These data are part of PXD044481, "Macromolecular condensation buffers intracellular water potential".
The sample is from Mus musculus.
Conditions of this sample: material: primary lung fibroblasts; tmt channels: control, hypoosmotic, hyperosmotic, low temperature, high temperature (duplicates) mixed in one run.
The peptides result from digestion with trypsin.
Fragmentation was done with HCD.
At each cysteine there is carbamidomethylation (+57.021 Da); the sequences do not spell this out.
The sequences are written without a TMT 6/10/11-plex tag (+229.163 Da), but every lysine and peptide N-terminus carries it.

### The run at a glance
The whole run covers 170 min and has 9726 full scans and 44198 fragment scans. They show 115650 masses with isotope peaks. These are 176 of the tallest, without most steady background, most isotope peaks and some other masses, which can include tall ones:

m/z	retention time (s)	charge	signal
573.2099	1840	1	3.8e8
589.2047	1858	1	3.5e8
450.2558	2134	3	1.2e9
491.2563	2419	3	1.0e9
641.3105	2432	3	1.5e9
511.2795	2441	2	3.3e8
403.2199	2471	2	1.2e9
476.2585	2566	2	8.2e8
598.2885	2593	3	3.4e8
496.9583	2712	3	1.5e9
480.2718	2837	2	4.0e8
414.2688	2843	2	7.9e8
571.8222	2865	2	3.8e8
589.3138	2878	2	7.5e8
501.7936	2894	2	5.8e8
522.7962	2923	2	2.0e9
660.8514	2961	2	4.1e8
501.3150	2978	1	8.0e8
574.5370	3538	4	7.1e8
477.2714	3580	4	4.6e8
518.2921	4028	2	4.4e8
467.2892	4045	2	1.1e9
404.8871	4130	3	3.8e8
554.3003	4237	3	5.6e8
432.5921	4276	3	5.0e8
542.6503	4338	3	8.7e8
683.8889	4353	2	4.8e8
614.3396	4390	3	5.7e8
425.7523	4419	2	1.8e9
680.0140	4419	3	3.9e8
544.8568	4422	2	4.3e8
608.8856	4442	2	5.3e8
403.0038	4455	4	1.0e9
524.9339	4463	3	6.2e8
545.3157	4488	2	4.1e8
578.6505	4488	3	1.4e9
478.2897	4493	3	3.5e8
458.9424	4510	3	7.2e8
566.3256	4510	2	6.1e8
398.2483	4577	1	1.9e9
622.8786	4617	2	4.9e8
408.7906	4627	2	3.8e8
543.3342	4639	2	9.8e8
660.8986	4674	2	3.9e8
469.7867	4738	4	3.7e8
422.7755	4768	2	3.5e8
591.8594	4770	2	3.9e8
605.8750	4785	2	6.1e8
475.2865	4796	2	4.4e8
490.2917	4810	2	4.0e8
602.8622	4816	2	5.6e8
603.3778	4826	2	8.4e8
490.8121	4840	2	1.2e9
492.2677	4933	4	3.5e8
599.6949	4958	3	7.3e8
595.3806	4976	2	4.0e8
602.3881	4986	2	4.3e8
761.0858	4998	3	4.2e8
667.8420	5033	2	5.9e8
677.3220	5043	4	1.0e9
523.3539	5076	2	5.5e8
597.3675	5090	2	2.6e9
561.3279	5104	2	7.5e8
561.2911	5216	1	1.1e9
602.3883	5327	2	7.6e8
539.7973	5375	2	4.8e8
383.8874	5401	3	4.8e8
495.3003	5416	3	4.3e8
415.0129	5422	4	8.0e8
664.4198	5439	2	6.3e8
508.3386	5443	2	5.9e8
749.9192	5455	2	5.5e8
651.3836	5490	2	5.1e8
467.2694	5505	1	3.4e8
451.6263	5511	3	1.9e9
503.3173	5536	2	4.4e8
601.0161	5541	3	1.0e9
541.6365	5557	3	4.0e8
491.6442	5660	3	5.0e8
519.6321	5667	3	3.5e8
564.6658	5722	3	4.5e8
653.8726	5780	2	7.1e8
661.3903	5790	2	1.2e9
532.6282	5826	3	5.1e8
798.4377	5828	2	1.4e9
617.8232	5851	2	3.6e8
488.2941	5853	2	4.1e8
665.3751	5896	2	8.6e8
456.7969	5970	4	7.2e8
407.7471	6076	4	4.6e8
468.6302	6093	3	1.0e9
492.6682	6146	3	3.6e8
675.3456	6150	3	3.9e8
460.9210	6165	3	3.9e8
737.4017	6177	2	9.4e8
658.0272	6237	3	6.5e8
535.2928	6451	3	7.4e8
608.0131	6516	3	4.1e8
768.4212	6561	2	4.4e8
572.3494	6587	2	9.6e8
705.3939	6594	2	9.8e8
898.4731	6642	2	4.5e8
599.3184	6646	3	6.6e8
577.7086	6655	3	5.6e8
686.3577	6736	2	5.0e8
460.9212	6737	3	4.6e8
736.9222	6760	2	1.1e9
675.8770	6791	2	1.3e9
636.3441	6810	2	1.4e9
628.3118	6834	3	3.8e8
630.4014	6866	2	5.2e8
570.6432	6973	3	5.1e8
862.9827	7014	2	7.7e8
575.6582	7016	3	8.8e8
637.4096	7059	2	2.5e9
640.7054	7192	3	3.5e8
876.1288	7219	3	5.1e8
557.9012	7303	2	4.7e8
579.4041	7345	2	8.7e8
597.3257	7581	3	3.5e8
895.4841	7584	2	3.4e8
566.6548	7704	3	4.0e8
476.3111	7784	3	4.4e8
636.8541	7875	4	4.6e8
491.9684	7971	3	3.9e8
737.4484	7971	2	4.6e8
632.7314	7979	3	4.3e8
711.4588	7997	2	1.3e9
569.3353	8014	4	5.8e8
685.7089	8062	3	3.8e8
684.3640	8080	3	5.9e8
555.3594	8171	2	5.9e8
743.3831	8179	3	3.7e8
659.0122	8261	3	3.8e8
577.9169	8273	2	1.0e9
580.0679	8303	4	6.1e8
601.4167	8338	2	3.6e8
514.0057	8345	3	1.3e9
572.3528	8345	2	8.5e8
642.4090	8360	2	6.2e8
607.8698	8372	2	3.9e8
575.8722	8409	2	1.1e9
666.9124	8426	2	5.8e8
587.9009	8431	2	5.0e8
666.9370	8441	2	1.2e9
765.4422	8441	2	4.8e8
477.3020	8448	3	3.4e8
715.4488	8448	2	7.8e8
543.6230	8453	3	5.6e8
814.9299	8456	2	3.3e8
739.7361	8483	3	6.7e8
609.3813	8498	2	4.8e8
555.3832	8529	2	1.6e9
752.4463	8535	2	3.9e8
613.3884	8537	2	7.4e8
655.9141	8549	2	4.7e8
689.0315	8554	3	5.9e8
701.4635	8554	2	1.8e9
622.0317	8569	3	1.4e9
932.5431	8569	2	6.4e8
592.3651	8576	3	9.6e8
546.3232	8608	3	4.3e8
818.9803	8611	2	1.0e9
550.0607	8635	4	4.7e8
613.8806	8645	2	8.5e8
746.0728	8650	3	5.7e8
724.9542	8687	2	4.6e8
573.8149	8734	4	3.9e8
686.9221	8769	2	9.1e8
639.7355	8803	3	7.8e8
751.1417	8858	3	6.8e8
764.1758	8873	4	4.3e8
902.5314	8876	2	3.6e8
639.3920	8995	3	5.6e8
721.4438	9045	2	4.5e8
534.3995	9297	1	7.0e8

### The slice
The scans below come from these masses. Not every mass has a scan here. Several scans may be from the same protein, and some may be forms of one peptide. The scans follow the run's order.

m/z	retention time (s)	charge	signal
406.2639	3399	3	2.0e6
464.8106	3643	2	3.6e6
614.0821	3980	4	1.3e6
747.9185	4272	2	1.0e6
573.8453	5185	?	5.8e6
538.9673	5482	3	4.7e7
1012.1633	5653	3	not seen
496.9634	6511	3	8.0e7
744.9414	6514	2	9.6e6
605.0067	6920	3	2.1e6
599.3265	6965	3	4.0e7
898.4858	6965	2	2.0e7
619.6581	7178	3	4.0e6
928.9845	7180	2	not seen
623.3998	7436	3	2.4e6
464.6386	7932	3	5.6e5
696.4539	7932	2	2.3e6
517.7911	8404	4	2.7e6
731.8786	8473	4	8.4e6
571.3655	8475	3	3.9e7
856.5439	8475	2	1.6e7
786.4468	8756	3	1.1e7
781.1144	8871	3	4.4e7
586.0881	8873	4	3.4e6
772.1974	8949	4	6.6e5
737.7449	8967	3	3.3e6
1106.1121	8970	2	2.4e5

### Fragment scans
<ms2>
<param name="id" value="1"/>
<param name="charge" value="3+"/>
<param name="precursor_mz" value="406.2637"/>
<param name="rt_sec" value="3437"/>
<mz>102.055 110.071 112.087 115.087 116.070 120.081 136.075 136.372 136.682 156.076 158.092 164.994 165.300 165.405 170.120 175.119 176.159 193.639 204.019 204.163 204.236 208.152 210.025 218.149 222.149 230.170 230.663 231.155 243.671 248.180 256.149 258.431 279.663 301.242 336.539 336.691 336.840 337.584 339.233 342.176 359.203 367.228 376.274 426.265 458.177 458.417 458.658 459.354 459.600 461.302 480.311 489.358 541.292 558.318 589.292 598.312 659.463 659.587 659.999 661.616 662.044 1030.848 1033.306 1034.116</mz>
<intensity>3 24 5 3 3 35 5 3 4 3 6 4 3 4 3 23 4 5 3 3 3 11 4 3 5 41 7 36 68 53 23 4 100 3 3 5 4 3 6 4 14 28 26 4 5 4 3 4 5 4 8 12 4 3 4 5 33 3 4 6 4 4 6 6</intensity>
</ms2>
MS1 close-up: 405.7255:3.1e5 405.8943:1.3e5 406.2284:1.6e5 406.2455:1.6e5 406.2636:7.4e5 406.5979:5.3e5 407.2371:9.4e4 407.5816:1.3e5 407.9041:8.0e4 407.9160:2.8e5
Sequence: no peptide assigned

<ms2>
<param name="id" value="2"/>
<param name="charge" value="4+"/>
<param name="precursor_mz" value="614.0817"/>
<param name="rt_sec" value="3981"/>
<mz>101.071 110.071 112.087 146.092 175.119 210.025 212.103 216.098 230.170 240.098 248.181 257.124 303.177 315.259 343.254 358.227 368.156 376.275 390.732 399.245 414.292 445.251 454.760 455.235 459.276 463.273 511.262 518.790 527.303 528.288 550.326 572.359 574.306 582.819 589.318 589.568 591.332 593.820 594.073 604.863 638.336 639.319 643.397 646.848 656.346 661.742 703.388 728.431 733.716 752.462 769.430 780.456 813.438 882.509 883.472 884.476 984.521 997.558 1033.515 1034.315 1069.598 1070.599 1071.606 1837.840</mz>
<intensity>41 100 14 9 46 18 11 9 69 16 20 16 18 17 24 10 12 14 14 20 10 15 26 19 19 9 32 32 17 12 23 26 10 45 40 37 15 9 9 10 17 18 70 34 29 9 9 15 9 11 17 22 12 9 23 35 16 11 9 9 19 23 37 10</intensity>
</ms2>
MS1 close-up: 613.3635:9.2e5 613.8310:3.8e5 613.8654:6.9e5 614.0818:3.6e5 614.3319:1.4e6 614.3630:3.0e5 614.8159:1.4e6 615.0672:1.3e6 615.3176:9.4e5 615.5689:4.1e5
Sequence: QTIAHQQQQLTNLQM[Oxidation]AAQR
P(correct): 90%
Source protein: Isoform 2 of Poly(U)-binding-splicing factor PUF60 (Puf60, Q3UEB3-2)
Explained peaks: 175.119 [y1 +R] | 303.177 [y2 +Q] | 445.251 [y4 +AA] | 358.227 [b1 +Q] | 459.276 [b2 +T] | 572.359 [b3 +I] | 643.397 [b4 +A] | 780.456 [b5 +H] | 390.732 [b5++] | 454.760 [b6++ +Q] | 518.790 [b7++ +Q] | 582.819 [b8++ +Q] | 646.848 [b9++ +Q] | 703.388 [b10++ +L] | 528.288 [y5-CH4SO] | 656.346 [y6-CH4SO] | 769.430 [y7-CH4SO] | 883.472 [y8-CH4SO] | 984.521 [y9-CH4SO] | 574.306 [b8-NH3++] | 638.336 [b9-NH3++] | 752.462 [a5] | 101.071 [immonium Q] | 110.071 [immonium H] | 112.087 [immonium R-NH3] | 230.170 [intact tag]

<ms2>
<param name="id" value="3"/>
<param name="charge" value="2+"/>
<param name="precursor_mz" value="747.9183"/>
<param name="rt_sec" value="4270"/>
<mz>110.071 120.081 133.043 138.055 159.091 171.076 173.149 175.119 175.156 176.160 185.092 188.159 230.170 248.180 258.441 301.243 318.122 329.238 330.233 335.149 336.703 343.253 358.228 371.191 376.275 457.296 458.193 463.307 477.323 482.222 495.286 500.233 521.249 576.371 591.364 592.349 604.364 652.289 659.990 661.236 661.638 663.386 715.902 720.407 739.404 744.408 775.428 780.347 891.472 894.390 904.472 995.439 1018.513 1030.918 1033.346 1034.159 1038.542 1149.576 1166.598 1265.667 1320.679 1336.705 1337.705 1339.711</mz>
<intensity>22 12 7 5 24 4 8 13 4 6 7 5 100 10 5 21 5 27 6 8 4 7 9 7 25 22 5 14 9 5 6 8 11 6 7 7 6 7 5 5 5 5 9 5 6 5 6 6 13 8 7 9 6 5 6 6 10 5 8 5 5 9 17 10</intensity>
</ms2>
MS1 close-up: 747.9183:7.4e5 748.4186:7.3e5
Sequence: VQFGNENTK
P(correct): 99%
Source protein: RNA-binding protein 26 (Rbm26, Q6NZN0)
Explained peaks: 376.275 [y1 +K] | 477.323 [y2 +T] | 591.364 [y3 +N] | 720.407 [y4 +E] | 891.472 [y6 +GN] | 1038.542 [y7 +F] | 1166.598 [y8 +Q] | 329.238 [b1 +V] | 457.296 [b2 +Q] | 604.364 [b3 +F] | 775.428 [b5 +GN] | 904.472 [b6 +E] | 1018.513 [b7 +N] | 1149.576 [y8-NH3] | 301.243 [a1] | 576.371 [a3] | 739.404 [precursor-NH3++] | 120.081 [immonium F] | 230.170 [intact tag]

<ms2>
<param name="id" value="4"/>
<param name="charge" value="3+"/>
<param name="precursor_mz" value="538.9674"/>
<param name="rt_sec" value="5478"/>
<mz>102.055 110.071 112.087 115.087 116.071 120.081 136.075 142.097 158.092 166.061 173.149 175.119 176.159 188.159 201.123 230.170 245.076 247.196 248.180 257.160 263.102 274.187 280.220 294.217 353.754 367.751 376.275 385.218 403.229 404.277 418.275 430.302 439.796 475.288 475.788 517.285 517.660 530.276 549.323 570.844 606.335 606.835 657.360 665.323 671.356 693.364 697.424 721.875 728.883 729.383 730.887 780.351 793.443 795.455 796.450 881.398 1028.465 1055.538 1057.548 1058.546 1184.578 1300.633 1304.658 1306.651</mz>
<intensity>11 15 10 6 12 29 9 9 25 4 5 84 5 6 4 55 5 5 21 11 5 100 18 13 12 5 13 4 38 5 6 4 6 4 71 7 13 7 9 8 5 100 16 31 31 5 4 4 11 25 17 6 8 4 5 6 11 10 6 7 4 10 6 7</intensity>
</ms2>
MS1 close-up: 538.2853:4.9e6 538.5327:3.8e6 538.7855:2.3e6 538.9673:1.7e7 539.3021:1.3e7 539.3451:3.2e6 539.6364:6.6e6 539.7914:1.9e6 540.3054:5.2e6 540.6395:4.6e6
Sequence: KFTDFDEVR
P(correct): 99%
Source protein: Dynamin-2 (Dnm2, P39054) (or a close relative)
Explained peaks: 175.119 [y1 +R] | 274.187 [y2 +V] | 403.229 [y3 +E] | 665.323 [y5 +FD] | 780.351 [y6 +D] | 881.398 [y7 +T] | 1028.465 [y8 +F] | 294.217 [b1++ +K] | 367.751 [b2++ +F] | 418.275 [b3++ +T] | 475.788 [b4++ +D] | 549.323 [b5++ +F] | 606.835 [b6++ +D] | 671.356 [b7++ +E] | 158.092 [y1-NH3] | 257.160 [y2-NH3] | 385.218 [y3-H2O] | 245.076 [int(DE)] | 263.102 [int(DF)] | 102.055 [immonium E] | 112.087 [immonium R-NH3] | 120.081 [immonium F] | 230.170 [intact tag]

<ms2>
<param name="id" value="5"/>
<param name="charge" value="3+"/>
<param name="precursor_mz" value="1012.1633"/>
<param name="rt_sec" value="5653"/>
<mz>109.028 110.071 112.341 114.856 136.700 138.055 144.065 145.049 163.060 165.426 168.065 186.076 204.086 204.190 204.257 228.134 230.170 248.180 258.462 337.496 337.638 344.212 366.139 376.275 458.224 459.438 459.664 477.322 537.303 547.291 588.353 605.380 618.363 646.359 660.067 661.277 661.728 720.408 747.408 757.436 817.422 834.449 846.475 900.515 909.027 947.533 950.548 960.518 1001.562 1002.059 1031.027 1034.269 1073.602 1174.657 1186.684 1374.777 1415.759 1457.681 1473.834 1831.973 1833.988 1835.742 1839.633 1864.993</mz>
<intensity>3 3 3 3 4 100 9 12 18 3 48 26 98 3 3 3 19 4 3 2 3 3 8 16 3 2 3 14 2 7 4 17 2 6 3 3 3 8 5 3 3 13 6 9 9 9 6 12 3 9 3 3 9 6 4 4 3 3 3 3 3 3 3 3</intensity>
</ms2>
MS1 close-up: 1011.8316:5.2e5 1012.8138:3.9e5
Sequence: no reliable match

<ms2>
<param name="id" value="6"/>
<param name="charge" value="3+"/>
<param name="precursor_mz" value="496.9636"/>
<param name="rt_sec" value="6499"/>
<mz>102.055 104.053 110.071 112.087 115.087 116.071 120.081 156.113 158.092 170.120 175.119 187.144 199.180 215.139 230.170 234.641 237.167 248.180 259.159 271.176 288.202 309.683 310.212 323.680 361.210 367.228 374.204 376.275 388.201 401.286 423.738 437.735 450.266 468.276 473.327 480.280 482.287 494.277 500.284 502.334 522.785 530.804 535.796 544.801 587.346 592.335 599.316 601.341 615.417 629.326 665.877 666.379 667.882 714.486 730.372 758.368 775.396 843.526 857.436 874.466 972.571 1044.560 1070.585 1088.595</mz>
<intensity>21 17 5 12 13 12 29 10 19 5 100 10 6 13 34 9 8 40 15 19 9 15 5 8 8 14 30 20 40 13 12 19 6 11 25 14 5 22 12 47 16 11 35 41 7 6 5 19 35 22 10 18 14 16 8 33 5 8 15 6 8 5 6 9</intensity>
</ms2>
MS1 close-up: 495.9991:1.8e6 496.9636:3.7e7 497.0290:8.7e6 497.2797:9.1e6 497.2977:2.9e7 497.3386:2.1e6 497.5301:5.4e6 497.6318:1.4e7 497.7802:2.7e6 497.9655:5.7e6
Sequence: MREEVITLIR
P(correct): 99%
Source protein: Ras GTPase-activating-like protein IQGAP1 (Iqgap1, Q9JKF1)
Explained peaks: 175.119 [y1 +R] | 288.202 [y2 +I] | 401.286 [y3 +L] | 502.334 [y4 +T] | 615.417 [y5 +I] | 714.486 [y6 +V] | 843.526 [y7 +E] | 972.571 [y8 +E] | 361.210 [b1 +M] | 259.159 [b2++ +R] | 323.680 [b3++ +E] | 775.396 [b4 +E] | 388.201 [b4++] | 874.466 [b5 +V] | 437.735 [b5++] | 494.277 [b6++ +I] | 1088.595 [b7 +T] | 544.801 [b7++] | 601.341 [b8++ +L] | 158.092 [y1-NH3] | 271.176 [y2-NH3] | 500.284 [b2-NH3] | 629.326 [b3-NH3] | 758.368 [b4-NH3] | 857.436 [b5-NH3] | 1070.585 [b7-H2O] | 535.796 [b7-H2O++] | 592.335 [b8-H2O++] | 187.144 [int(IT-CO)] | 215.139 [int(IT)] | 102.055 [immonium E] | 104.053 [immonium M] | 112.087 [immonium R-NH3] | 230.170 [intact tag]

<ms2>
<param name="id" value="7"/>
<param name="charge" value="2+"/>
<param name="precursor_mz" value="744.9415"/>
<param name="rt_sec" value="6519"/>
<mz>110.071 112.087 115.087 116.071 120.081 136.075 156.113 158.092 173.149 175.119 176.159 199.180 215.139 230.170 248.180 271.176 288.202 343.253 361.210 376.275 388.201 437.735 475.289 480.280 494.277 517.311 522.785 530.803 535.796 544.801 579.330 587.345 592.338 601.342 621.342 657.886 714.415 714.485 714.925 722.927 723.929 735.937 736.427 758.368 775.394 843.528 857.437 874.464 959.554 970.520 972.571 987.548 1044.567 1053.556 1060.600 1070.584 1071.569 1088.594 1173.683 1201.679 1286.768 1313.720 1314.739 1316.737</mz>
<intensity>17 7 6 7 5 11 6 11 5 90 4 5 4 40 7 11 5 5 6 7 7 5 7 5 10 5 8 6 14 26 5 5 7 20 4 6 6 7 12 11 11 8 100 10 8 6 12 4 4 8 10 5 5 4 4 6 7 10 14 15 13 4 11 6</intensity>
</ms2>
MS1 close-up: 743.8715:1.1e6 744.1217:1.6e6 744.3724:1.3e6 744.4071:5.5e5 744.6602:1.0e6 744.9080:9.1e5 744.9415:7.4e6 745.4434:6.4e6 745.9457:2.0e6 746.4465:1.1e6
The same neutral mass as scan 6, at another charge and at about the same time. The peaks in common include scan 6's b7, b7++, b8++, y1, y2, y6, y7 and y8.
Sequence: MREEVITLIR
P(correct): 99%
Source protein: Ras GTPase-activating-like protein IQGAP1 (Iqgap1, Q9JKF1)
Explained peaks: 175.119 [y1 +R] | 288.202 [y2 +I] | 714.485 [y6] | 843.528 [y7 +E] | 972.571 [y8 +E] | 361.210 [b1 +M] | 517.311 [b2 +R] | 775.394 [b4 +EE] | 874.464 [b5 +V] | 437.735 [b5++] | 987.548 [b6 +I] | 494.277 [b6++] | 1088.594 [b7 +T] | 544.801 [b7++] | 1201.679 [b8 +L] | 601.342 [b8++] | 657.886 [b9++ +I] | 158.092 [y1-NH3] | 271.176 [y2-NH3] | 758.368 [b4-NH3] | 857.437 [b5-NH3] | 970.520 [b6-NH3] | 1070.584 [b7-H2O] | 1071.569 [b7-NH3] | 535.796 [b7-H2O++] | 592.338 [b8-H2O++] | 959.554 [a6] | 1060.600 [a7] | 1173.683 [a8] | 735.937 [precursor-H2O++] | 736.427 [precursor-NH3++] | 215.139 [int(IT)] | 112.087 [immonium R-NH3] | 230.170 [intact tag]

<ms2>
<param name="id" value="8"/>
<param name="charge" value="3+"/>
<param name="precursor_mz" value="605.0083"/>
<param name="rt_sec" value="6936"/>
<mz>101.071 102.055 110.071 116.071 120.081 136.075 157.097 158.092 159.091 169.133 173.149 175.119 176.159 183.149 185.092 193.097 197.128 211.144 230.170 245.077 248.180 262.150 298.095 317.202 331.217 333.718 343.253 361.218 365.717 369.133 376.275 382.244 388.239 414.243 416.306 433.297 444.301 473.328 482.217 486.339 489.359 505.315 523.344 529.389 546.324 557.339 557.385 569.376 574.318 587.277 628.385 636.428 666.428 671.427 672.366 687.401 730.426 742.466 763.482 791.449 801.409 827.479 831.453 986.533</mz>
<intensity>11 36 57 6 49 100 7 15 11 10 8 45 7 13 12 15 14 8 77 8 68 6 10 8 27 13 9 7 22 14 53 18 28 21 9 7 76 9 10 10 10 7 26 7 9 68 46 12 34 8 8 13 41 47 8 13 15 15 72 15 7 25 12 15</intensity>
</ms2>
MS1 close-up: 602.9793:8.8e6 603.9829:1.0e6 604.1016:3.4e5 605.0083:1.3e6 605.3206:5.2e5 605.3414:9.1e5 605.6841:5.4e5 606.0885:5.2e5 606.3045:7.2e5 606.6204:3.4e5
Sequence: TLINAEDPPM[Oxidation]IVVR
P(correct): 99%
Source protein: Ras GTPase-activating-like protein IQGAP1 (Iqgap1, Q9JKF1)
Explained peaks: 175.119 [y1 +R] | 486.339 [y4 +IVV] | 730.426 [y6 +PM[Oxidation]] | 365.717 [y6++] | 827.479 [y7 +P] | 414.243 [y7++] | 331.217 [b1 +T] | 444.301 [b2 +L] | 557.385 [b3 +I] | 671.427 [b4 +N] | 742.466 [b5 +A] | 986.533 [b7 +ED] | 158.092 [y1-NH3] | 569.376 [y5-CH4SO] | 666.428 [y6-CH4SO] | 333.718 [y6-CH4SO++] | 763.482 [y7-CH4SO] | 382.244 [y7-CH4SO++] | 416.306 [a2] | 529.389 [a3] | 102.055 [immonium E] | 230.170 [intact tag]

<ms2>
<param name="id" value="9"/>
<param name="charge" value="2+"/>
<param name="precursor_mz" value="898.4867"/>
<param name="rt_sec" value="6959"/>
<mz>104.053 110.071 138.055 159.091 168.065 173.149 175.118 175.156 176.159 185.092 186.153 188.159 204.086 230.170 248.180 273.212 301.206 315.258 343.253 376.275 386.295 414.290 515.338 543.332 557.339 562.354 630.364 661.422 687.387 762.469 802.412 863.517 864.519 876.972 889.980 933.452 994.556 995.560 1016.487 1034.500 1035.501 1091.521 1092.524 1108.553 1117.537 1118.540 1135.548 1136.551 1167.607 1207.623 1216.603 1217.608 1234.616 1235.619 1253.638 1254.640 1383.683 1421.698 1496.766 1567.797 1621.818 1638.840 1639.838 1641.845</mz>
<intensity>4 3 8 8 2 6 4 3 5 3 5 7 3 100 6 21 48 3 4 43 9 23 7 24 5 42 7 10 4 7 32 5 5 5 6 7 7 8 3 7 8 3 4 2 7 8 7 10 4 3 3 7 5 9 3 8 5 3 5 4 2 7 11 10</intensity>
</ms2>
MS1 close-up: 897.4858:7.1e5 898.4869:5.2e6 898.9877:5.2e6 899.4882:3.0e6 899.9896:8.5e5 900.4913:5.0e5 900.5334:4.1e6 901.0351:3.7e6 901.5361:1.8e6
Sequence: ALESGDMTTVWK
P(correct): 99%
Source protein: Ras GTPase-activating-like protein IQGAP1 (Iqgap1, Q9JKF1)
Explained peaks: 376.275 [y1 +K] | 562.354 [y2 +W] | 661.422 [y3 +V] | 762.469 [y4 +T] | 863.517 [y5 +T] | 994.556 [y6 +M] | 1253.638 [y9 +SGD] | 301.206 [b1 +A] | 414.290 [b2 +L] | 543.332 [b3 +E] | 630.364 [b4 +S] | 687.387 [b5 +G] | 802.412 [b6 +D] | 933.452 [b7 +M] | 1034.500 [b8 +T] | 1135.548 [b9 +T] | 1234.616 [b10 +V] | 1235.619 [y9-H2O] | 1016.487 [b8-H2O] | 1117.537 [b9-H2O] | 1216.603 [b10-H2O] | 273.212 [a1] | 386.295 [a2] | 515.338 [a3] | 104.053 [immonium M] | 159.091 [immonium W] | 230.170 [intact tag] | 864.519 [y5 isotope] | 995.560 [y6 isotope] | 1035.501 [b8 isotope] | 1118.540 [b9-H2O isotope] | 1136.551 [b9 isotope]

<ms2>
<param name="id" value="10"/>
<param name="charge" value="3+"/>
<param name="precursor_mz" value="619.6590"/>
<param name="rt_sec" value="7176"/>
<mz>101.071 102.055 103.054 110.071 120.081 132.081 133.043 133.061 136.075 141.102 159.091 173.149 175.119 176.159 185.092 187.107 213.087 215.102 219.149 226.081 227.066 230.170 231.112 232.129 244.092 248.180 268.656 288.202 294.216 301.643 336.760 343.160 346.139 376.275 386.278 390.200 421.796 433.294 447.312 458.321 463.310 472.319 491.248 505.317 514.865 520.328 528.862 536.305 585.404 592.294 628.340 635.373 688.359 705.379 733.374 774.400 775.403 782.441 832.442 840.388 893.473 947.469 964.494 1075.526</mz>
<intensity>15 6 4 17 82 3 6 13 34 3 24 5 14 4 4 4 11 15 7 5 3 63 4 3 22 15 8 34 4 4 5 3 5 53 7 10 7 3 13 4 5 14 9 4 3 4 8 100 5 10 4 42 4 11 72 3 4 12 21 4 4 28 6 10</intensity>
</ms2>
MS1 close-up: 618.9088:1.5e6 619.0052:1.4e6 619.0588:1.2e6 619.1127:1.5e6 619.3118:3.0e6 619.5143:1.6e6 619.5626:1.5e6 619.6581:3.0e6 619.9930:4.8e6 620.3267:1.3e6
Sequence: CTEIVDQFVCK
P(correct): 99%
Source protein: Protein Wnt-5a (Wnt5a, P22725)
Explained peaks: 376.275 [y1 +K] | 536.305 [y2 +C] | 268.656 [y2++] | 635.373 [y3 +V] | 782.441 [y4 +F] | 390.200 [b1 +C] | 491.248 [b2 +T] | 733.374 [b4 +EI] | 832.442 [b5 +V] | 947.469 [b6 +D] | 1075.526 [b7 +Q] | 893.473 [y5-NH3] | 592.294 [a3] | 705.379 [a4] | 187.107 [int(VD-CO)] | 215.102 [int(VD)] | 244.092 [int(DQ)] | 343.160 [int(VDQ)] | 101.071 [immonium Q] | 102.055 [immonium E] | 120.081 [immonium F] | 133.043 [immonium C(cam)] | 230.170 [intact tag]

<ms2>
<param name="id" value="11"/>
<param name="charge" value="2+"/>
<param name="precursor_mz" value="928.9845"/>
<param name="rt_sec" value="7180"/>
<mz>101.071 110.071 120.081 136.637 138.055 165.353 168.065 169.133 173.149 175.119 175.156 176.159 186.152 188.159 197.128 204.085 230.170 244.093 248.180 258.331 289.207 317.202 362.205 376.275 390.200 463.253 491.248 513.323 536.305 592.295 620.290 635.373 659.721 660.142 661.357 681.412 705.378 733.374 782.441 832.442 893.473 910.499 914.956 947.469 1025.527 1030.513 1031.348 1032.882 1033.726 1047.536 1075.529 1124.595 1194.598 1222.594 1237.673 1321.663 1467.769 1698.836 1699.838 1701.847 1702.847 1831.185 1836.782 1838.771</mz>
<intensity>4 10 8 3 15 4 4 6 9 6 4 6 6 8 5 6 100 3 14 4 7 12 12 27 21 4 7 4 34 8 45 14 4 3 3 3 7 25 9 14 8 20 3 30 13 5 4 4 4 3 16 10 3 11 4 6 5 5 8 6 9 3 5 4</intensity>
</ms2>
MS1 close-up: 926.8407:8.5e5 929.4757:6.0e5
Same neutral mass as scan 10, at another charge and at about the same time. Shared peaks include that scan's b4, b5, b6, b7, y1, y2, y3 and y4.
Sequence: CTEIVDQFVCK
P(correct): 99%
Source protein: Protein Wnt-5a (Wnt5a, P22725)
Explained peaks: 376.275 [y1 +K] | 536.305 [y2 +C] | 635.373 [y3 +V] | 782.441 [y4 +F] | 910.499 [y5 +Q] | 1025.527 [y6 +D] | 1124.595 [y7 +V] | 1237.673 [y8 +I] | 1467.769 [y10 +TE] | 390.200 [b1 +C] | 491.248 [b2 +T] | 620.290 [b3 +E] | 733.374 [b4 +I] | 832.442 [b5 +V] | 947.469 [b6 +D] | 1075.529 [b7 +Q] | 1222.594 [b8 +F] | 1321.663 [b9 +V] | 893.473 [y5-NH3] | 362.205 [a1] | 463.253 [a2] | 592.295 [a3] | 705.378 [a4] | 1047.536 [a7] | 1194.598 [a8] | 244.093 [int(DQ)] | 101.071 [immonium Q] | 120.081 [immonium F] | 230.170 [intact tag]

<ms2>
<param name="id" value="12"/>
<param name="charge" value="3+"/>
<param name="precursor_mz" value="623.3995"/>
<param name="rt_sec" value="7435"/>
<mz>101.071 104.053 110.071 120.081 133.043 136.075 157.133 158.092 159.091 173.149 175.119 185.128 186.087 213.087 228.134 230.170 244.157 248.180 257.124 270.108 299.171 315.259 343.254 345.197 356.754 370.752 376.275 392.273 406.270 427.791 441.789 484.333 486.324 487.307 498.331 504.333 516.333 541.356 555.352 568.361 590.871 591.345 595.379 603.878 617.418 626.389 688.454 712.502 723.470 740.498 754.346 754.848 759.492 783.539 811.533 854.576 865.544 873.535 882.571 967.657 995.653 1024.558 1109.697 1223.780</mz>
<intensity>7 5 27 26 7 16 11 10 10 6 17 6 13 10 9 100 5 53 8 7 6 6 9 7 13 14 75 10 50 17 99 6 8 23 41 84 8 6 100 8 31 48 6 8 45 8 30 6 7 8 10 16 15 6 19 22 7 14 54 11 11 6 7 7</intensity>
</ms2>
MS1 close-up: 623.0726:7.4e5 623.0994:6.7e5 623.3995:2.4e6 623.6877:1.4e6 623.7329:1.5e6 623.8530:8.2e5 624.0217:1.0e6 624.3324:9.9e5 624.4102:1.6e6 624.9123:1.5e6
Sequence: RLAAVAAINAAIQK
P(correct): 99%
Source protein: Ras GTPase-activating-like protein IQGAP1 (Iqgap1, Q9JKF1)
Explained peaks: 376.275 [y1 +K] | 504.333 [y2 +Q] | 617.418 [y3 +I] | 688.454 [y4 +A] | 759.492 [y5 +A] | 873.535 [y6 +N] | 740.498 [b5] | 370.752 [b5++] | 811.533 [b6 +A] | 406.270 [b6++] | 882.571 [b7 +A] | 441.789 [b7++] | 995.653 [b8 +I] | 498.331 [b8++] | 1109.697 [b9 +N] | 555.352 [b9++] | 590.871 [b10++ +A] | 626.389 [b11++ +A] | 486.324 [y2-H2O] | 487.307 [y2-NH3] | 244.157 [y2-NH3++] | 723.470 [b5-NH3] | 865.544 [b7-NH3] | 712.502 [a5] | 783.539 [a6] | 854.576 [a7] | 967.657 [a8] | 157.133 [int(LA-CO)] | 158.092 [int(NA-CO)] | 185.128 [int(LA)] | 186.087 [int(NA)] | 228.134 [int(IN)] | 257.124 [int(NAA)] | 299.171 [int(AIN)] | 101.071 [immonium Q] | 230.170 [intact tag]

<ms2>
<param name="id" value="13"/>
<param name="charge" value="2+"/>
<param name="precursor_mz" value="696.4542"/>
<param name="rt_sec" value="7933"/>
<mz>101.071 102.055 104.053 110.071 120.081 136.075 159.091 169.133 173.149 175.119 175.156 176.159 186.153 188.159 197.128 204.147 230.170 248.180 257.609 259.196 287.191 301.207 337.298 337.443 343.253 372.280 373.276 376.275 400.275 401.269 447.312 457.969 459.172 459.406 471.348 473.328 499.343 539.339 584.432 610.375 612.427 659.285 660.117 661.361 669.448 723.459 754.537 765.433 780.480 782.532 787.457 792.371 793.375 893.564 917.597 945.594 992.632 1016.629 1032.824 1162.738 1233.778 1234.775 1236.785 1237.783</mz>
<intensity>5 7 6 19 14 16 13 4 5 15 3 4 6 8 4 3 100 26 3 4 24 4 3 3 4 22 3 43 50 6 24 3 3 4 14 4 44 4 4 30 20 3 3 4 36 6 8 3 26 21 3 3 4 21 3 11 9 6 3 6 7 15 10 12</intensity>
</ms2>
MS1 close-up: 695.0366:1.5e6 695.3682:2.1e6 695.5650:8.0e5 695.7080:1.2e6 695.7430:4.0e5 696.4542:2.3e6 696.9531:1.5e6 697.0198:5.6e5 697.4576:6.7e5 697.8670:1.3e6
Sequence: GLVLGIYAK
P(correct): 99%
Source protein: Cytosol aminopeptidase (Lap3, Q9CPY7)
Explained peaks: 376.275 [y1 +K] | 447.312 [y2 +A] | 610.375 [y3 +Y] | 723.459 [y4 +I] | 780.480 [y5 +G] | 893.564 [y6 +L] | 992.632 [y7 +V] | 287.191 [b1 +G] | 400.275 [b2 +L] | 499.343 [b3 +V] | 612.427 [b4 +L] | 669.448 [b5 +G] | 782.532 [b6 +I] | 945.594 [b7 +Y] | 1016.629 [b8 +A] | 259.196 [a1] | 372.280 [a2] | 471.348 [a3] | 584.432 [a4] | 754.537 [a6] | 917.597 [a7] | 136.075 [immonium Y] | 230.170 [intact tag]

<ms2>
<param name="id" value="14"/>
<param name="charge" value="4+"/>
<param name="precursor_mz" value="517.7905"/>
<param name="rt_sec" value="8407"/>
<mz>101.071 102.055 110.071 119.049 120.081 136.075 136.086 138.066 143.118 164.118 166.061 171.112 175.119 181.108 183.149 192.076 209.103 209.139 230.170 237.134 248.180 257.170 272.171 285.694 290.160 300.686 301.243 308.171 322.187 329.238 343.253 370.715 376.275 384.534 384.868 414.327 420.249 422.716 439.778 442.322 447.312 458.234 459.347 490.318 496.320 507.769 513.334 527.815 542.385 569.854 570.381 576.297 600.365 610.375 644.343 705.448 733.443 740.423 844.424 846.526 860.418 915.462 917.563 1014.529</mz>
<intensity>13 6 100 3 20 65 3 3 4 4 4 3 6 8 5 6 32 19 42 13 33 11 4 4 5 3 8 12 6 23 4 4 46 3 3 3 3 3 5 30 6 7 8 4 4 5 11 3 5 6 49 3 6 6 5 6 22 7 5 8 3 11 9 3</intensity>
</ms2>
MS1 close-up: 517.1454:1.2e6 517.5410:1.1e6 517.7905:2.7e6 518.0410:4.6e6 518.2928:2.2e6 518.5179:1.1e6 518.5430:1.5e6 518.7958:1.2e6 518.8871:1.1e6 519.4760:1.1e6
Sequence: LEGDSEFLQPLYAK
P(correct): 90%
Source protein: Delta-sarcoglycan (Sgcd, P82347)
Explained peaks: 376.275 [y1 +K] | 447.312 [y2 +A] | 610.375 [y3 +Y] | 343.253 [b1 +L] | 644.343 [b4 +EGD] | 860.418 [b6 +SE] | 705.448 [y4-H2O] | 101.071 [immonium Q] | 102.055 [immonium E] | 120.081 [immonium F] | 136.075 [immonium Y] | 230.170 [intact tag]

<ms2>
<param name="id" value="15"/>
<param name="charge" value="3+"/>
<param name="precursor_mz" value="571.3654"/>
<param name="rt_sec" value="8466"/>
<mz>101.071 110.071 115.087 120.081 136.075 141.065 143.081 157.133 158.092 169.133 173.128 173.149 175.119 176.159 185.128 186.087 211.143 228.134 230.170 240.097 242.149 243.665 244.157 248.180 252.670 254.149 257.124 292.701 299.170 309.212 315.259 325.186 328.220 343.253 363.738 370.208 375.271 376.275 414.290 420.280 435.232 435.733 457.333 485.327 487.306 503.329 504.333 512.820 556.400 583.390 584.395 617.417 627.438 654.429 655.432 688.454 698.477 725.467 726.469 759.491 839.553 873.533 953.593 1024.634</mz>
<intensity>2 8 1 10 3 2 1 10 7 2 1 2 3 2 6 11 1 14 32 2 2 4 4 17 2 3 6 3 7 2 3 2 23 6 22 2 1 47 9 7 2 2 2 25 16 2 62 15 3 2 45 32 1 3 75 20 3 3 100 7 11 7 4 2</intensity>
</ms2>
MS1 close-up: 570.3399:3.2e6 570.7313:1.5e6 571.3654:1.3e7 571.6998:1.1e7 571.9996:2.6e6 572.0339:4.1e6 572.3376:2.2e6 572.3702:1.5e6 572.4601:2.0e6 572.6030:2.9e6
Against scan 12, the neutral mass is about 156.10 Da lighter. The peaks in common include that scan's y1, y2, y3, y4, y5 and y6. Shifted by that mass: scan 12's b5 to 584.395 (b4 here), b6 to 655.432 (b5 here), b7 to 726.469 (b6 here), b8 to 839.553 (b7 here), b9 to 953.593 (b8 here).
Sequence: LAAVAAINAAIQK
P(correct): 99%
Source protein: Ras GTPase-activating-like protein IQGAP1 (Iqgap1, Q9JKF1)
Explained peaks: 376.275 [y1 +K] | 504.333 [y2 +Q] | 252.670 [y2++] | 617.417 [y3 +I] | 309.212 [y3++] | 688.454 [y4 +A] | 759.491 [y5 +A] | 873.533 [y6 +N] | 343.253 [b1 +L] | 414.290 [b2 +A] | 485.327 [b3 +A] | 584.395 [b4 +V] | 655.432 [b5 +A] | 726.469 [b6 +A] | 839.553 [b7 +I] | 953.593 [b8 +N] | 1024.634 [b9 +A] | 487.306 [y2-NH3] | 244.157 [y2-NH3++] | 315.259 [a1] | 457.333 [a3] | 556.400 [a4] | 627.438 [a5] | 698.477 [a6] | 115.087 [int(AA-CO)] | 143.081 [int(AA)] | 157.133 [int(AI-CO)] | 158.092 [int(NA-CO)] | 185.128 [int(AI)] | 186.087 [int(NA)] | 228.134 [int(IN)] | 242.149 [int(IQ)] | 257.124 [int(NAA)] | 299.170 [int(AIN)] | 370.208 [int(AAIN)] | 101.071 [immonium Q] | 230.170 [intact tag]

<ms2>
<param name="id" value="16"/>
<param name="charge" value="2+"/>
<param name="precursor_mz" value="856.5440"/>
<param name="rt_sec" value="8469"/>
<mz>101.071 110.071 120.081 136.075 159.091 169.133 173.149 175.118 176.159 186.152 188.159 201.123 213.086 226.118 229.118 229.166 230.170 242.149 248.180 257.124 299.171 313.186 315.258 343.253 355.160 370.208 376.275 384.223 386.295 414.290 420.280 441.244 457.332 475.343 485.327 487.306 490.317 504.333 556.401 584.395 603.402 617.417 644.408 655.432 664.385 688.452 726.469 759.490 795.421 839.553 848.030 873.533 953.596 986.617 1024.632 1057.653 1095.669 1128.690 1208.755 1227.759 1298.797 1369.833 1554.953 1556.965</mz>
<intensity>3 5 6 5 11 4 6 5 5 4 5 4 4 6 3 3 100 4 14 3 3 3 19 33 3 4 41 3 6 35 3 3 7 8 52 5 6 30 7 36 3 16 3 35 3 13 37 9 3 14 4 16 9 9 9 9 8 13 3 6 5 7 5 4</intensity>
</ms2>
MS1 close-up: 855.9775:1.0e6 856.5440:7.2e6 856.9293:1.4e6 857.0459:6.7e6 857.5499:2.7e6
Same neutral mass as scan 15, at another charge and at about the same time. Recurring here: scan 15's b8, b9, y1, y2, y3, y4, y5 and y6.
Sequence: LAAVAAINAAIQK
P(correct): 99%
Source protein: Ras GTPase-activating-like protein IQGAP1 (Iqgap1, Q9JKF1)
Explained peaks: 376.275 [y1 +K] | 504.333 [y2 +Q] | 617.417 [y3 +I] | 688.452 [y4 +A] | 759.490 [y5 +A] | 873.533 [y6 +N] | 986.617 [y7 +I] | 1057.653 [y8 +A] | 1128.690 [y9 +A] | 1227.759 [y10 +V] | 1298.797 [y11 +A] | 1369.833 [y12 +A] | 343.253 [b1 +L] | 414.290 [b2 +A] | 485.327 [b3 +A] | 584.395 [b4 +V] | 655.432 [b5 +A] | 726.469 [b6 +A] | 839.553 [b7 +I] | 953.596 [b8 +N] | 1024.632 [b9 +A] | 1095.669 [b10 +A] | 1208.755 [b11 +I] | 487.306 [y2-NH3] | 315.258 [a1] | 386.295 [a2] | 457.332 [a3] | 556.401 [a4] | 848.030 [precursor-NH3++] | 242.149 [int(IQ)] | 257.124 [int(NAA)] | 299.171 [int(AIN)] | 313.186 [int(AIQ)] | 370.208 [int(AAIN)] | 384.223 [int(AAIQ)] | 101.071 [immonium Q] | 230.170 [intact tag]

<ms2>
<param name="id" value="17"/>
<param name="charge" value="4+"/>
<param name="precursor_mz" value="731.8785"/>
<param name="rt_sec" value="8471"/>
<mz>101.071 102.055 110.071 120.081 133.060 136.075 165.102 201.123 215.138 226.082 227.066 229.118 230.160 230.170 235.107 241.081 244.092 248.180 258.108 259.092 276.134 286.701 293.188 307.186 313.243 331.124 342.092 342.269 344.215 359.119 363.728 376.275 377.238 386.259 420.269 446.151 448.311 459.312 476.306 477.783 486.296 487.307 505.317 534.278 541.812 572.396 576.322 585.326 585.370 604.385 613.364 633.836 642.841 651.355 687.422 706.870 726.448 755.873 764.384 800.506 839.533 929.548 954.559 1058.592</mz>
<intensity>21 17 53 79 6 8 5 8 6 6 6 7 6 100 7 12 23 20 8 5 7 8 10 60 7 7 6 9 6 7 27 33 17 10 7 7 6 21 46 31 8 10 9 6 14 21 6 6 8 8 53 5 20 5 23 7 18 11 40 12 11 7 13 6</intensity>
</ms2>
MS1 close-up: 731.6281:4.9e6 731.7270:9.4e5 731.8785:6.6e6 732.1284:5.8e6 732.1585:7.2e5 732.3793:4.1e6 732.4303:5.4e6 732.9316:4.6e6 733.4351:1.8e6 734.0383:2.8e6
Sequence: FVHLLDQSDQDFQEELDLM[Oxidation]K
P(correct): 90%
Source protein: Ras GTPase-activating-like protein IQGAP1 (Iqgap1, Q9JKF1)
Explained peaks: 376.275 [y1 +K] | 377.238 [b1 +F] | 476.306 [b2 +V] | 613.364 [b3 +H] | 307.186 [b3++] | 726.448 [b4 +L] | 363.728 [b4++] | 839.533 [b5 +L] | 420.269 [b5++] | 954.559 [b6 +D] | 477.783 [b6++] | 541.812 [b7++ +Q] | 585.326 [b8++ +S] | 642.841 [b9++ +D] | 706.870 [b10++ +Q] | 764.384 [b11++ +D] | 459.312 [y2-CH4SO] | 572.396 [y3-CH4SO] | 687.422 [y4-CH4SO] | 800.506 [y5-CH4SO] | 929.548 [y6-CH4SO] | 1058.592 [y7-CH4SO] | 576.322 [b8-H2O++] | 633.836 [b9-H2O++] | 755.873 [b11-NH3++] | 448.311 [a2] | 585.370 [a3] | 201.123 [int(LD-CO)] | 229.118 [int(LD)] | 241.081 [int(EE-H2O)] | 244.092 [int(DQ)] | 258.108 [int(QE)] | 259.092 [int(EE)] | 276.134 [int(FQ)] | 331.124 [int(DQS)] | 359.119 [int(DQD)] | 446.151 [int(DQSD)] | 101.071 [immonium Q] | 102.055 [immonium E] | 110.071 [immonium H] | 120.081 [immonium F] | 230.170 [intact tag]

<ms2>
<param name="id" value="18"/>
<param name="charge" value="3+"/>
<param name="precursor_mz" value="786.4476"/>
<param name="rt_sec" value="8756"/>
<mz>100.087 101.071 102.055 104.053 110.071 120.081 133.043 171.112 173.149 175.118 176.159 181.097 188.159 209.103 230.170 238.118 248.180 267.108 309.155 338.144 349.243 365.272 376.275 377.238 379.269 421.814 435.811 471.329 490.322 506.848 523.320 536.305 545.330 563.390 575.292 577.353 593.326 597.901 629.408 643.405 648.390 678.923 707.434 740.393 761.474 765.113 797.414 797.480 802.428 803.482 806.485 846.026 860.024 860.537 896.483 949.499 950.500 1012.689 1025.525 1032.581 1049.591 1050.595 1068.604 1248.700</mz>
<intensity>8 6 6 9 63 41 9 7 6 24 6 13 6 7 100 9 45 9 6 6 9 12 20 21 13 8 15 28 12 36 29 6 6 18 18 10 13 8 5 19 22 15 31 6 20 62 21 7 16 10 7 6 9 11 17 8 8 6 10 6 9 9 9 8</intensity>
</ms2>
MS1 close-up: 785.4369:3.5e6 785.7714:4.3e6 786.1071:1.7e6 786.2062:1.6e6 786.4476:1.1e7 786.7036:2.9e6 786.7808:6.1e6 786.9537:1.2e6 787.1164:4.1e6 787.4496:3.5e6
Sequence: FLSAIVSSVDKIPYGM[Oxidation]R
P(correct): 99%
Source protein: Ras GTPase-activating-like protein IQGAP1 (Iqgap1, Q9JKF1)
Explained peaks: 175.118 [y1 +R] | 377.238 [b1 +F] | 490.322 [b2 +L] | 577.353 [b3 +S] | 648.390 [b4 +A] | 761.474 [b5 +I] | 860.537 [b6 +V] | 1248.700 [b10] | 803.482 [b11++ +K] | 860.024 [b12++ +I] | 575.292 [y5-CH4SO] | 740.393 [y11-H2O++] | 349.243 [a1] | 765.113 [precursor-CH4SO+++] | 104.053 [immonium M] | 120.081 [immonium F] | 230.170 [intact tag]

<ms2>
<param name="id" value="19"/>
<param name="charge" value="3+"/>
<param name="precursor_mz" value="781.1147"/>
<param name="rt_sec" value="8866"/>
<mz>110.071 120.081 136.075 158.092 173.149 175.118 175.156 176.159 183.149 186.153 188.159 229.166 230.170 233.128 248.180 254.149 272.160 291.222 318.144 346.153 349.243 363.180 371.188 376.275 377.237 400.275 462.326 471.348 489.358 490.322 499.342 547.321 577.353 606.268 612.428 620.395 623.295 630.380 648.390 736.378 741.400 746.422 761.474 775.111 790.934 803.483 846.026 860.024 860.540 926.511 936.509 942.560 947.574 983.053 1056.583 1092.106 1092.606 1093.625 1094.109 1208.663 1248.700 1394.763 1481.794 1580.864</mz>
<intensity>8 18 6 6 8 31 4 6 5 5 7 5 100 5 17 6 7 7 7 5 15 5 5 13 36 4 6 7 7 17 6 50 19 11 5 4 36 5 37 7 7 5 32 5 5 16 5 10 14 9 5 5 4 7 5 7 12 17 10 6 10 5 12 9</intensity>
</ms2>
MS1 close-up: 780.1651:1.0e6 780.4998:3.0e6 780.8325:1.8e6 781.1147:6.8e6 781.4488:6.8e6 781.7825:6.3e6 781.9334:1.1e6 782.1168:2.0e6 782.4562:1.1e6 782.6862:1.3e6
Relative to scan 18, the neutral mass is about 16.00 Da lighter. Recurring here: that scan's b3, b4, b5, b6, b10, b11++, b12++ and y1.
Sequence: FLSAIVSSVDKIPYGMR
P(correct): 99%
Source protein: Ras GTPase-activating-like protein IQGAP1 (Iqgap1, Q9JKF1)
Explained peaks: 175.118 [y1 +R] | 363.180 [y3 +GM] | 623.295 [y5 +PY] | 736.378 [y6 +I] | 547.321 [y7++ +K] | 1208.663 [y8 +D] | 1394.763 [y10 +SV] | 1481.794 [y11 +S] | 741.400 [y11++] | 1580.864 [y12 +V] | 790.934 [y12++] | 926.511 [y15++ +SAI] | 983.053 [y16++ +L] | 377.237 [b1 +F] | 490.322 [b2 +L] | 577.353 [b3 +S] | 648.390 [b4 +A] | 761.474 [b5 +I] | 860.540 [b6 +V] | 947.574 [b7 +S] | 1248.700 [b10 +SVD] | 803.483 [b11++ +K] | 860.024 [b12++ +I] | 158.092 [y1-NH3] | 346.153 [y3-NH3] | 606.268 [y5-NH3] | 630.380 [b4-H2O] | 349.243 [a1] | 462.326 [a2] | 620.395 [a4] | 775.111 [precursor-H2O+++] | 254.149 [int(LSA-H2O)] | 272.160 [int(LSA)] | 318.144 [int(PYG)] | 471.348 [int(KI)] | 120.081 [immonium F] | 136.075 [immonium Y] | 230.170 [intact tag]

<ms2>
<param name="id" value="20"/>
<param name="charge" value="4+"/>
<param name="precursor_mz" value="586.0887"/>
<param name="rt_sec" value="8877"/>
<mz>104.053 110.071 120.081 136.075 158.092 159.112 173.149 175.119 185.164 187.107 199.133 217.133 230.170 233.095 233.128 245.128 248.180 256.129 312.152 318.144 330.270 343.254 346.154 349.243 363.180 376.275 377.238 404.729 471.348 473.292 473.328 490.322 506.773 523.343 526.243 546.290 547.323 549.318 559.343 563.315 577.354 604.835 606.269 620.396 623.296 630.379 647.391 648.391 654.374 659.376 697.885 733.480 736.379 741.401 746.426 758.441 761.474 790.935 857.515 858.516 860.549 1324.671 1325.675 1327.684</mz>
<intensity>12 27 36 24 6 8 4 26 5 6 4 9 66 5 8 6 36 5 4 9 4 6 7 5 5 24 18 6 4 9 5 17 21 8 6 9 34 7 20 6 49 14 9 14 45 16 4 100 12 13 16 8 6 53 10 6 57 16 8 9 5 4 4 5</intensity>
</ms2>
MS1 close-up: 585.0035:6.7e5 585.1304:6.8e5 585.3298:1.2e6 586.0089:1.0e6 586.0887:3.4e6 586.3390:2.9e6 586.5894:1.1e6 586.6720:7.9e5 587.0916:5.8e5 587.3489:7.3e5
Same neutral mass as scan 19, at another charge and at about the same time. Shared peaks include that scan's b6, y1, y3, y5, y6, y7++, y11++ and y12++.
Sequence: FLSAIVSSVDKIPYGMR
P(correct): 99%
Source protein: Ras GTPase-activating-like protein IQGAP1 (Iqgap1, Q9JKF1)
Explained peaks: 175.119 [y1 +R] | 363.180 [y3 +GM] | 526.243 [y4 +Y] | 623.296 [y5 +P] | 312.152 [y5++] | 736.379 [y6 +I] | 547.323 [y7++ +K] | 604.835 [y8++ +D] | 654.374 [y9++ +V] | 697.885 [y10++ +S] | 741.401 [y11++ +S] | 790.935 [y12++ +V] | 377.238 [b1 +F] | 490.322 [b2 +L] | 577.354 [b3 +S] | 648.391 [b4 +A] | 761.474 [b5 +I] | 860.549 [b6 +V] | 158.092 [y1-NH3] | 346.154 [y3-NH3] | 606.269 [y5-NH3] | 559.343 [b3-H2O] | 630.379 [b4-H2O] | 349.243 [a1] | 620.396 [a4] | 733.480 [a5] | 159.112 [int(VS-CO)] | 187.107 [int(VS)] | 318.144 [int(PYG)] | 471.348 [int(KI)] | 473.292 [int(DK)] | 104.053 [immonium M] | 120.081 [immonium F] | 136.075 [immonium Y] | 230.170 [intact tag]

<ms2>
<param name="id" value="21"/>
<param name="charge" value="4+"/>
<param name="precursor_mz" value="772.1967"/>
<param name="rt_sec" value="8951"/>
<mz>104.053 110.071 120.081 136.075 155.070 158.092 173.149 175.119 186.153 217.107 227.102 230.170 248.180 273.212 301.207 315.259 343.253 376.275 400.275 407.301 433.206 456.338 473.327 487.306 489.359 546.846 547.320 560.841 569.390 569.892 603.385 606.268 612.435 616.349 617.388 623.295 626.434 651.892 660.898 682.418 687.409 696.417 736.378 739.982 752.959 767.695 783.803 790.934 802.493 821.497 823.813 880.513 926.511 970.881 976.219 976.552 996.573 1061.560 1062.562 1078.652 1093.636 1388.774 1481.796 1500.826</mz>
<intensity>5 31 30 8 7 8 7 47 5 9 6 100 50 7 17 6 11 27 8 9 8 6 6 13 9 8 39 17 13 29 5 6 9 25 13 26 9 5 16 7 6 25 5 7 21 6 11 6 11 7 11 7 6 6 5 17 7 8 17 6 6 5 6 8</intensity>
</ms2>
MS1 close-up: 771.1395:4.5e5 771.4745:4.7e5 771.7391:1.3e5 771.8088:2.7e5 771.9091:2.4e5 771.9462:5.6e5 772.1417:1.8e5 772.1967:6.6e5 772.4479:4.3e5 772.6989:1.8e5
Sequence: AVTDKFLSAIVSSVDKIPYGMR picked at isotope +1
P(correct): 99%
Source protein: Ras GTPase-activating-like protein IQGAP1 (Iqgap1, Q9JKF1)
Explained peaks: 175.119 [y1 +R] | 623.295 [y5] | 736.378 [y6 +I] | 1093.636 [y7 +K] | 547.320 [y7++] | 1481.796 [y11] | 790.934 [y12++ +V] | 926.511 [y15++ +SAI] | 823.813 [y18+++ +KFL] | 301.207 [b1 +A] | 400.275 [b2 +V] | 616.349 [b4 +TD] | 487.306 [b5++ +K] | 560.841 [b6++ +F] | 617.388 [b7++ +L] | 660.898 [b8++ +S] | 696.417 [b9++ +A] | 752.959 [b10++ +I] | 802.493 [b11++ +V] | 996.573 [b15++] | 783.803 [b16+++ +K] | 821.497 [b17+++ +I] | 970.881 [b21+++] | 158.092 [y1-NH3] | 606.268 [y5-NH3] | 651.892 [b8-H2O++] | 687.409 [b9-H2O++] | 880.513 [b13-H2O++] | 273.212 [a1] | 473.327 [a3] | 767.695 [precursor-NH3++++] | 104.053 [immonium M] | 120.081 [immonium F] | 136.075 [immonium Y] | 230.170 [intact tag]

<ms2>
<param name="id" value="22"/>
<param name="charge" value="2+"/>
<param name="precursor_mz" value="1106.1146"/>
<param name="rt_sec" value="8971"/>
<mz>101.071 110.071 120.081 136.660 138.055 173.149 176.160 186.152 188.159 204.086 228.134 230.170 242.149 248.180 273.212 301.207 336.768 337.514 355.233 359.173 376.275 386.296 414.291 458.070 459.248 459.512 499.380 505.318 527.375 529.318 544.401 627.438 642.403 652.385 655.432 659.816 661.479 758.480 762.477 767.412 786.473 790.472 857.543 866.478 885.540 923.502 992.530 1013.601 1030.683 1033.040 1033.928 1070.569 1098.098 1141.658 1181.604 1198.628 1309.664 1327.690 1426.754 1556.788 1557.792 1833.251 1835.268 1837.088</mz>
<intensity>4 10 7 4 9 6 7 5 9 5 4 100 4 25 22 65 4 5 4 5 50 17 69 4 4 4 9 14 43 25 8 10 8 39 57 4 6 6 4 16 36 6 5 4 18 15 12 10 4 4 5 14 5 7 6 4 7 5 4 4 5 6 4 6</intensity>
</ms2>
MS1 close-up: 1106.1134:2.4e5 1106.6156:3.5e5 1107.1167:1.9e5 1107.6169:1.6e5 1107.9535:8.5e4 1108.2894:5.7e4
Sequence: ALLQMVQQFGVDFEK
P(correct): 99%
Source protein: Dynamin-2 (Dnm2, P39054)
Explained peaks: 376.275 [y1 +K] | 505.318 [y2 +E] | 652.385 [y3 +F] | 767.412 [y4 +D] | 866.478 [y5 +V] | 923.502 [y6 +G] | 1070.569 [y7 +F] | 1198.628 [y8 +Q] | 1556.788 [y11 +MVQ] | 301.207 [b1 +A] | 414.291 [b2 +L] | 527.375 [b3 +L] | 655.432 [b4 +Q] | 786.473 [b5 +M] | 885.540 [b6 +V] | 1013.601 [b7 +Q] | 1141.658 [b8 +Q] | 1181.604 [y8-NH3] | 1309.664 [y9-NH3] | 273.212 [a1] | 386.296 [a2] | 499.380 [a3] | 627.438 [a4] | 758.480 [a5] | 857.543 [a6] | 228.134 [int(VQ)] | 242.149 [int(LQ)] | 355.233 [int(LLQ)] | 359.173 [int(QMV)] | 101.071 [immonium Q] | 120.081 [immonium F] | 230.170 [intact tag] | 1557.792 [y11 isotope]

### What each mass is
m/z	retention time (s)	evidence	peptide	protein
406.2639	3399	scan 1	unlabelled	-
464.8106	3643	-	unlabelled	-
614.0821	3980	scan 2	QTIAHQQQQLTNLQM[Oxidation]AAQR	Puf60
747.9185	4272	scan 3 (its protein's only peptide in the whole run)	VQFGNENTK	Rbm26 (rests on one peptide)
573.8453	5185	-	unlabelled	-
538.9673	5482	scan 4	KFTDFDEVR	Dnm2 (or a close relative)
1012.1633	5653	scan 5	unlabelled	-
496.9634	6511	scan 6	MREEVITLIR	Iqgap1
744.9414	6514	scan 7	MREEVITLIR	Iqgap1
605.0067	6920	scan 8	TLINAEDPPM[Oxidation]IVVR	Iqgap1
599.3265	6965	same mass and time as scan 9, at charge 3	ALESGDMTTVWK	Iqgap1
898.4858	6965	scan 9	ALESGDMTTVWK	Iqgap1
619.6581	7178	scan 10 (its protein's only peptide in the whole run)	CTEIVDQFVCK	Wnt5a (rests on one peptide)
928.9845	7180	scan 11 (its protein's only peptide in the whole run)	CTEIVDQFVCK	Wnt5a (rests on one peptide)
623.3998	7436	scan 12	RLAAVAAINAAIQK	Iqgap1
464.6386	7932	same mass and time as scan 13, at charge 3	GLVLGIYAK	Lap3
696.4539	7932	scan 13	GLVLGIYAK	Lap3
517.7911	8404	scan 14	LEGDSEFLQPLYAK	Sgcd
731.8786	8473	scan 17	FVHLLDQSDQDFQEELDLM[Oxidation]K	Iqgap1
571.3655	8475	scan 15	LAAVAAINAAIQK	Iqgap1
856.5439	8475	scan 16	LAAVAAINAAIQK	Iqgap1
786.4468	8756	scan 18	FLSAIVSSVDKIPYGM[Oxidation]R	Iqgap1
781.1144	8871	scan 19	FLSAIVSSVDKIPYGMR	Iqgap1
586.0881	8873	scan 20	FLSAIVSSVDKIPYGMR	Iqgap1
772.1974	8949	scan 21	AVTDKFLSAIVSSVDKIPYGMR picked at isotope +1	Iqgap1
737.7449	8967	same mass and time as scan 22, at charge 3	ALLQMVQQFGVDFEK	Dnm2
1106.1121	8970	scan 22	ALLQMVQQFGVDFEK	Dnm2

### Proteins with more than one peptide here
- Scans 4 and 22: 2 peptides of Dynamin-2 (Dnm2, P39054). These scans cover residues 90-98 and 328-342 of its 870 residues. 1 of the peptides could also come from a close relative.
- Scans 6, 7, 8, 9, 12, 15, 16, 17, 18, 19, 20 and 21: 8 peptides of Ras GTPase-activating-like protein IQGAP1 (Iqgap1, Q9JKF1). These scans cover residues 388-401, 466-477, 857-870, 872-901 and 1140-1161 of its 1657 residues.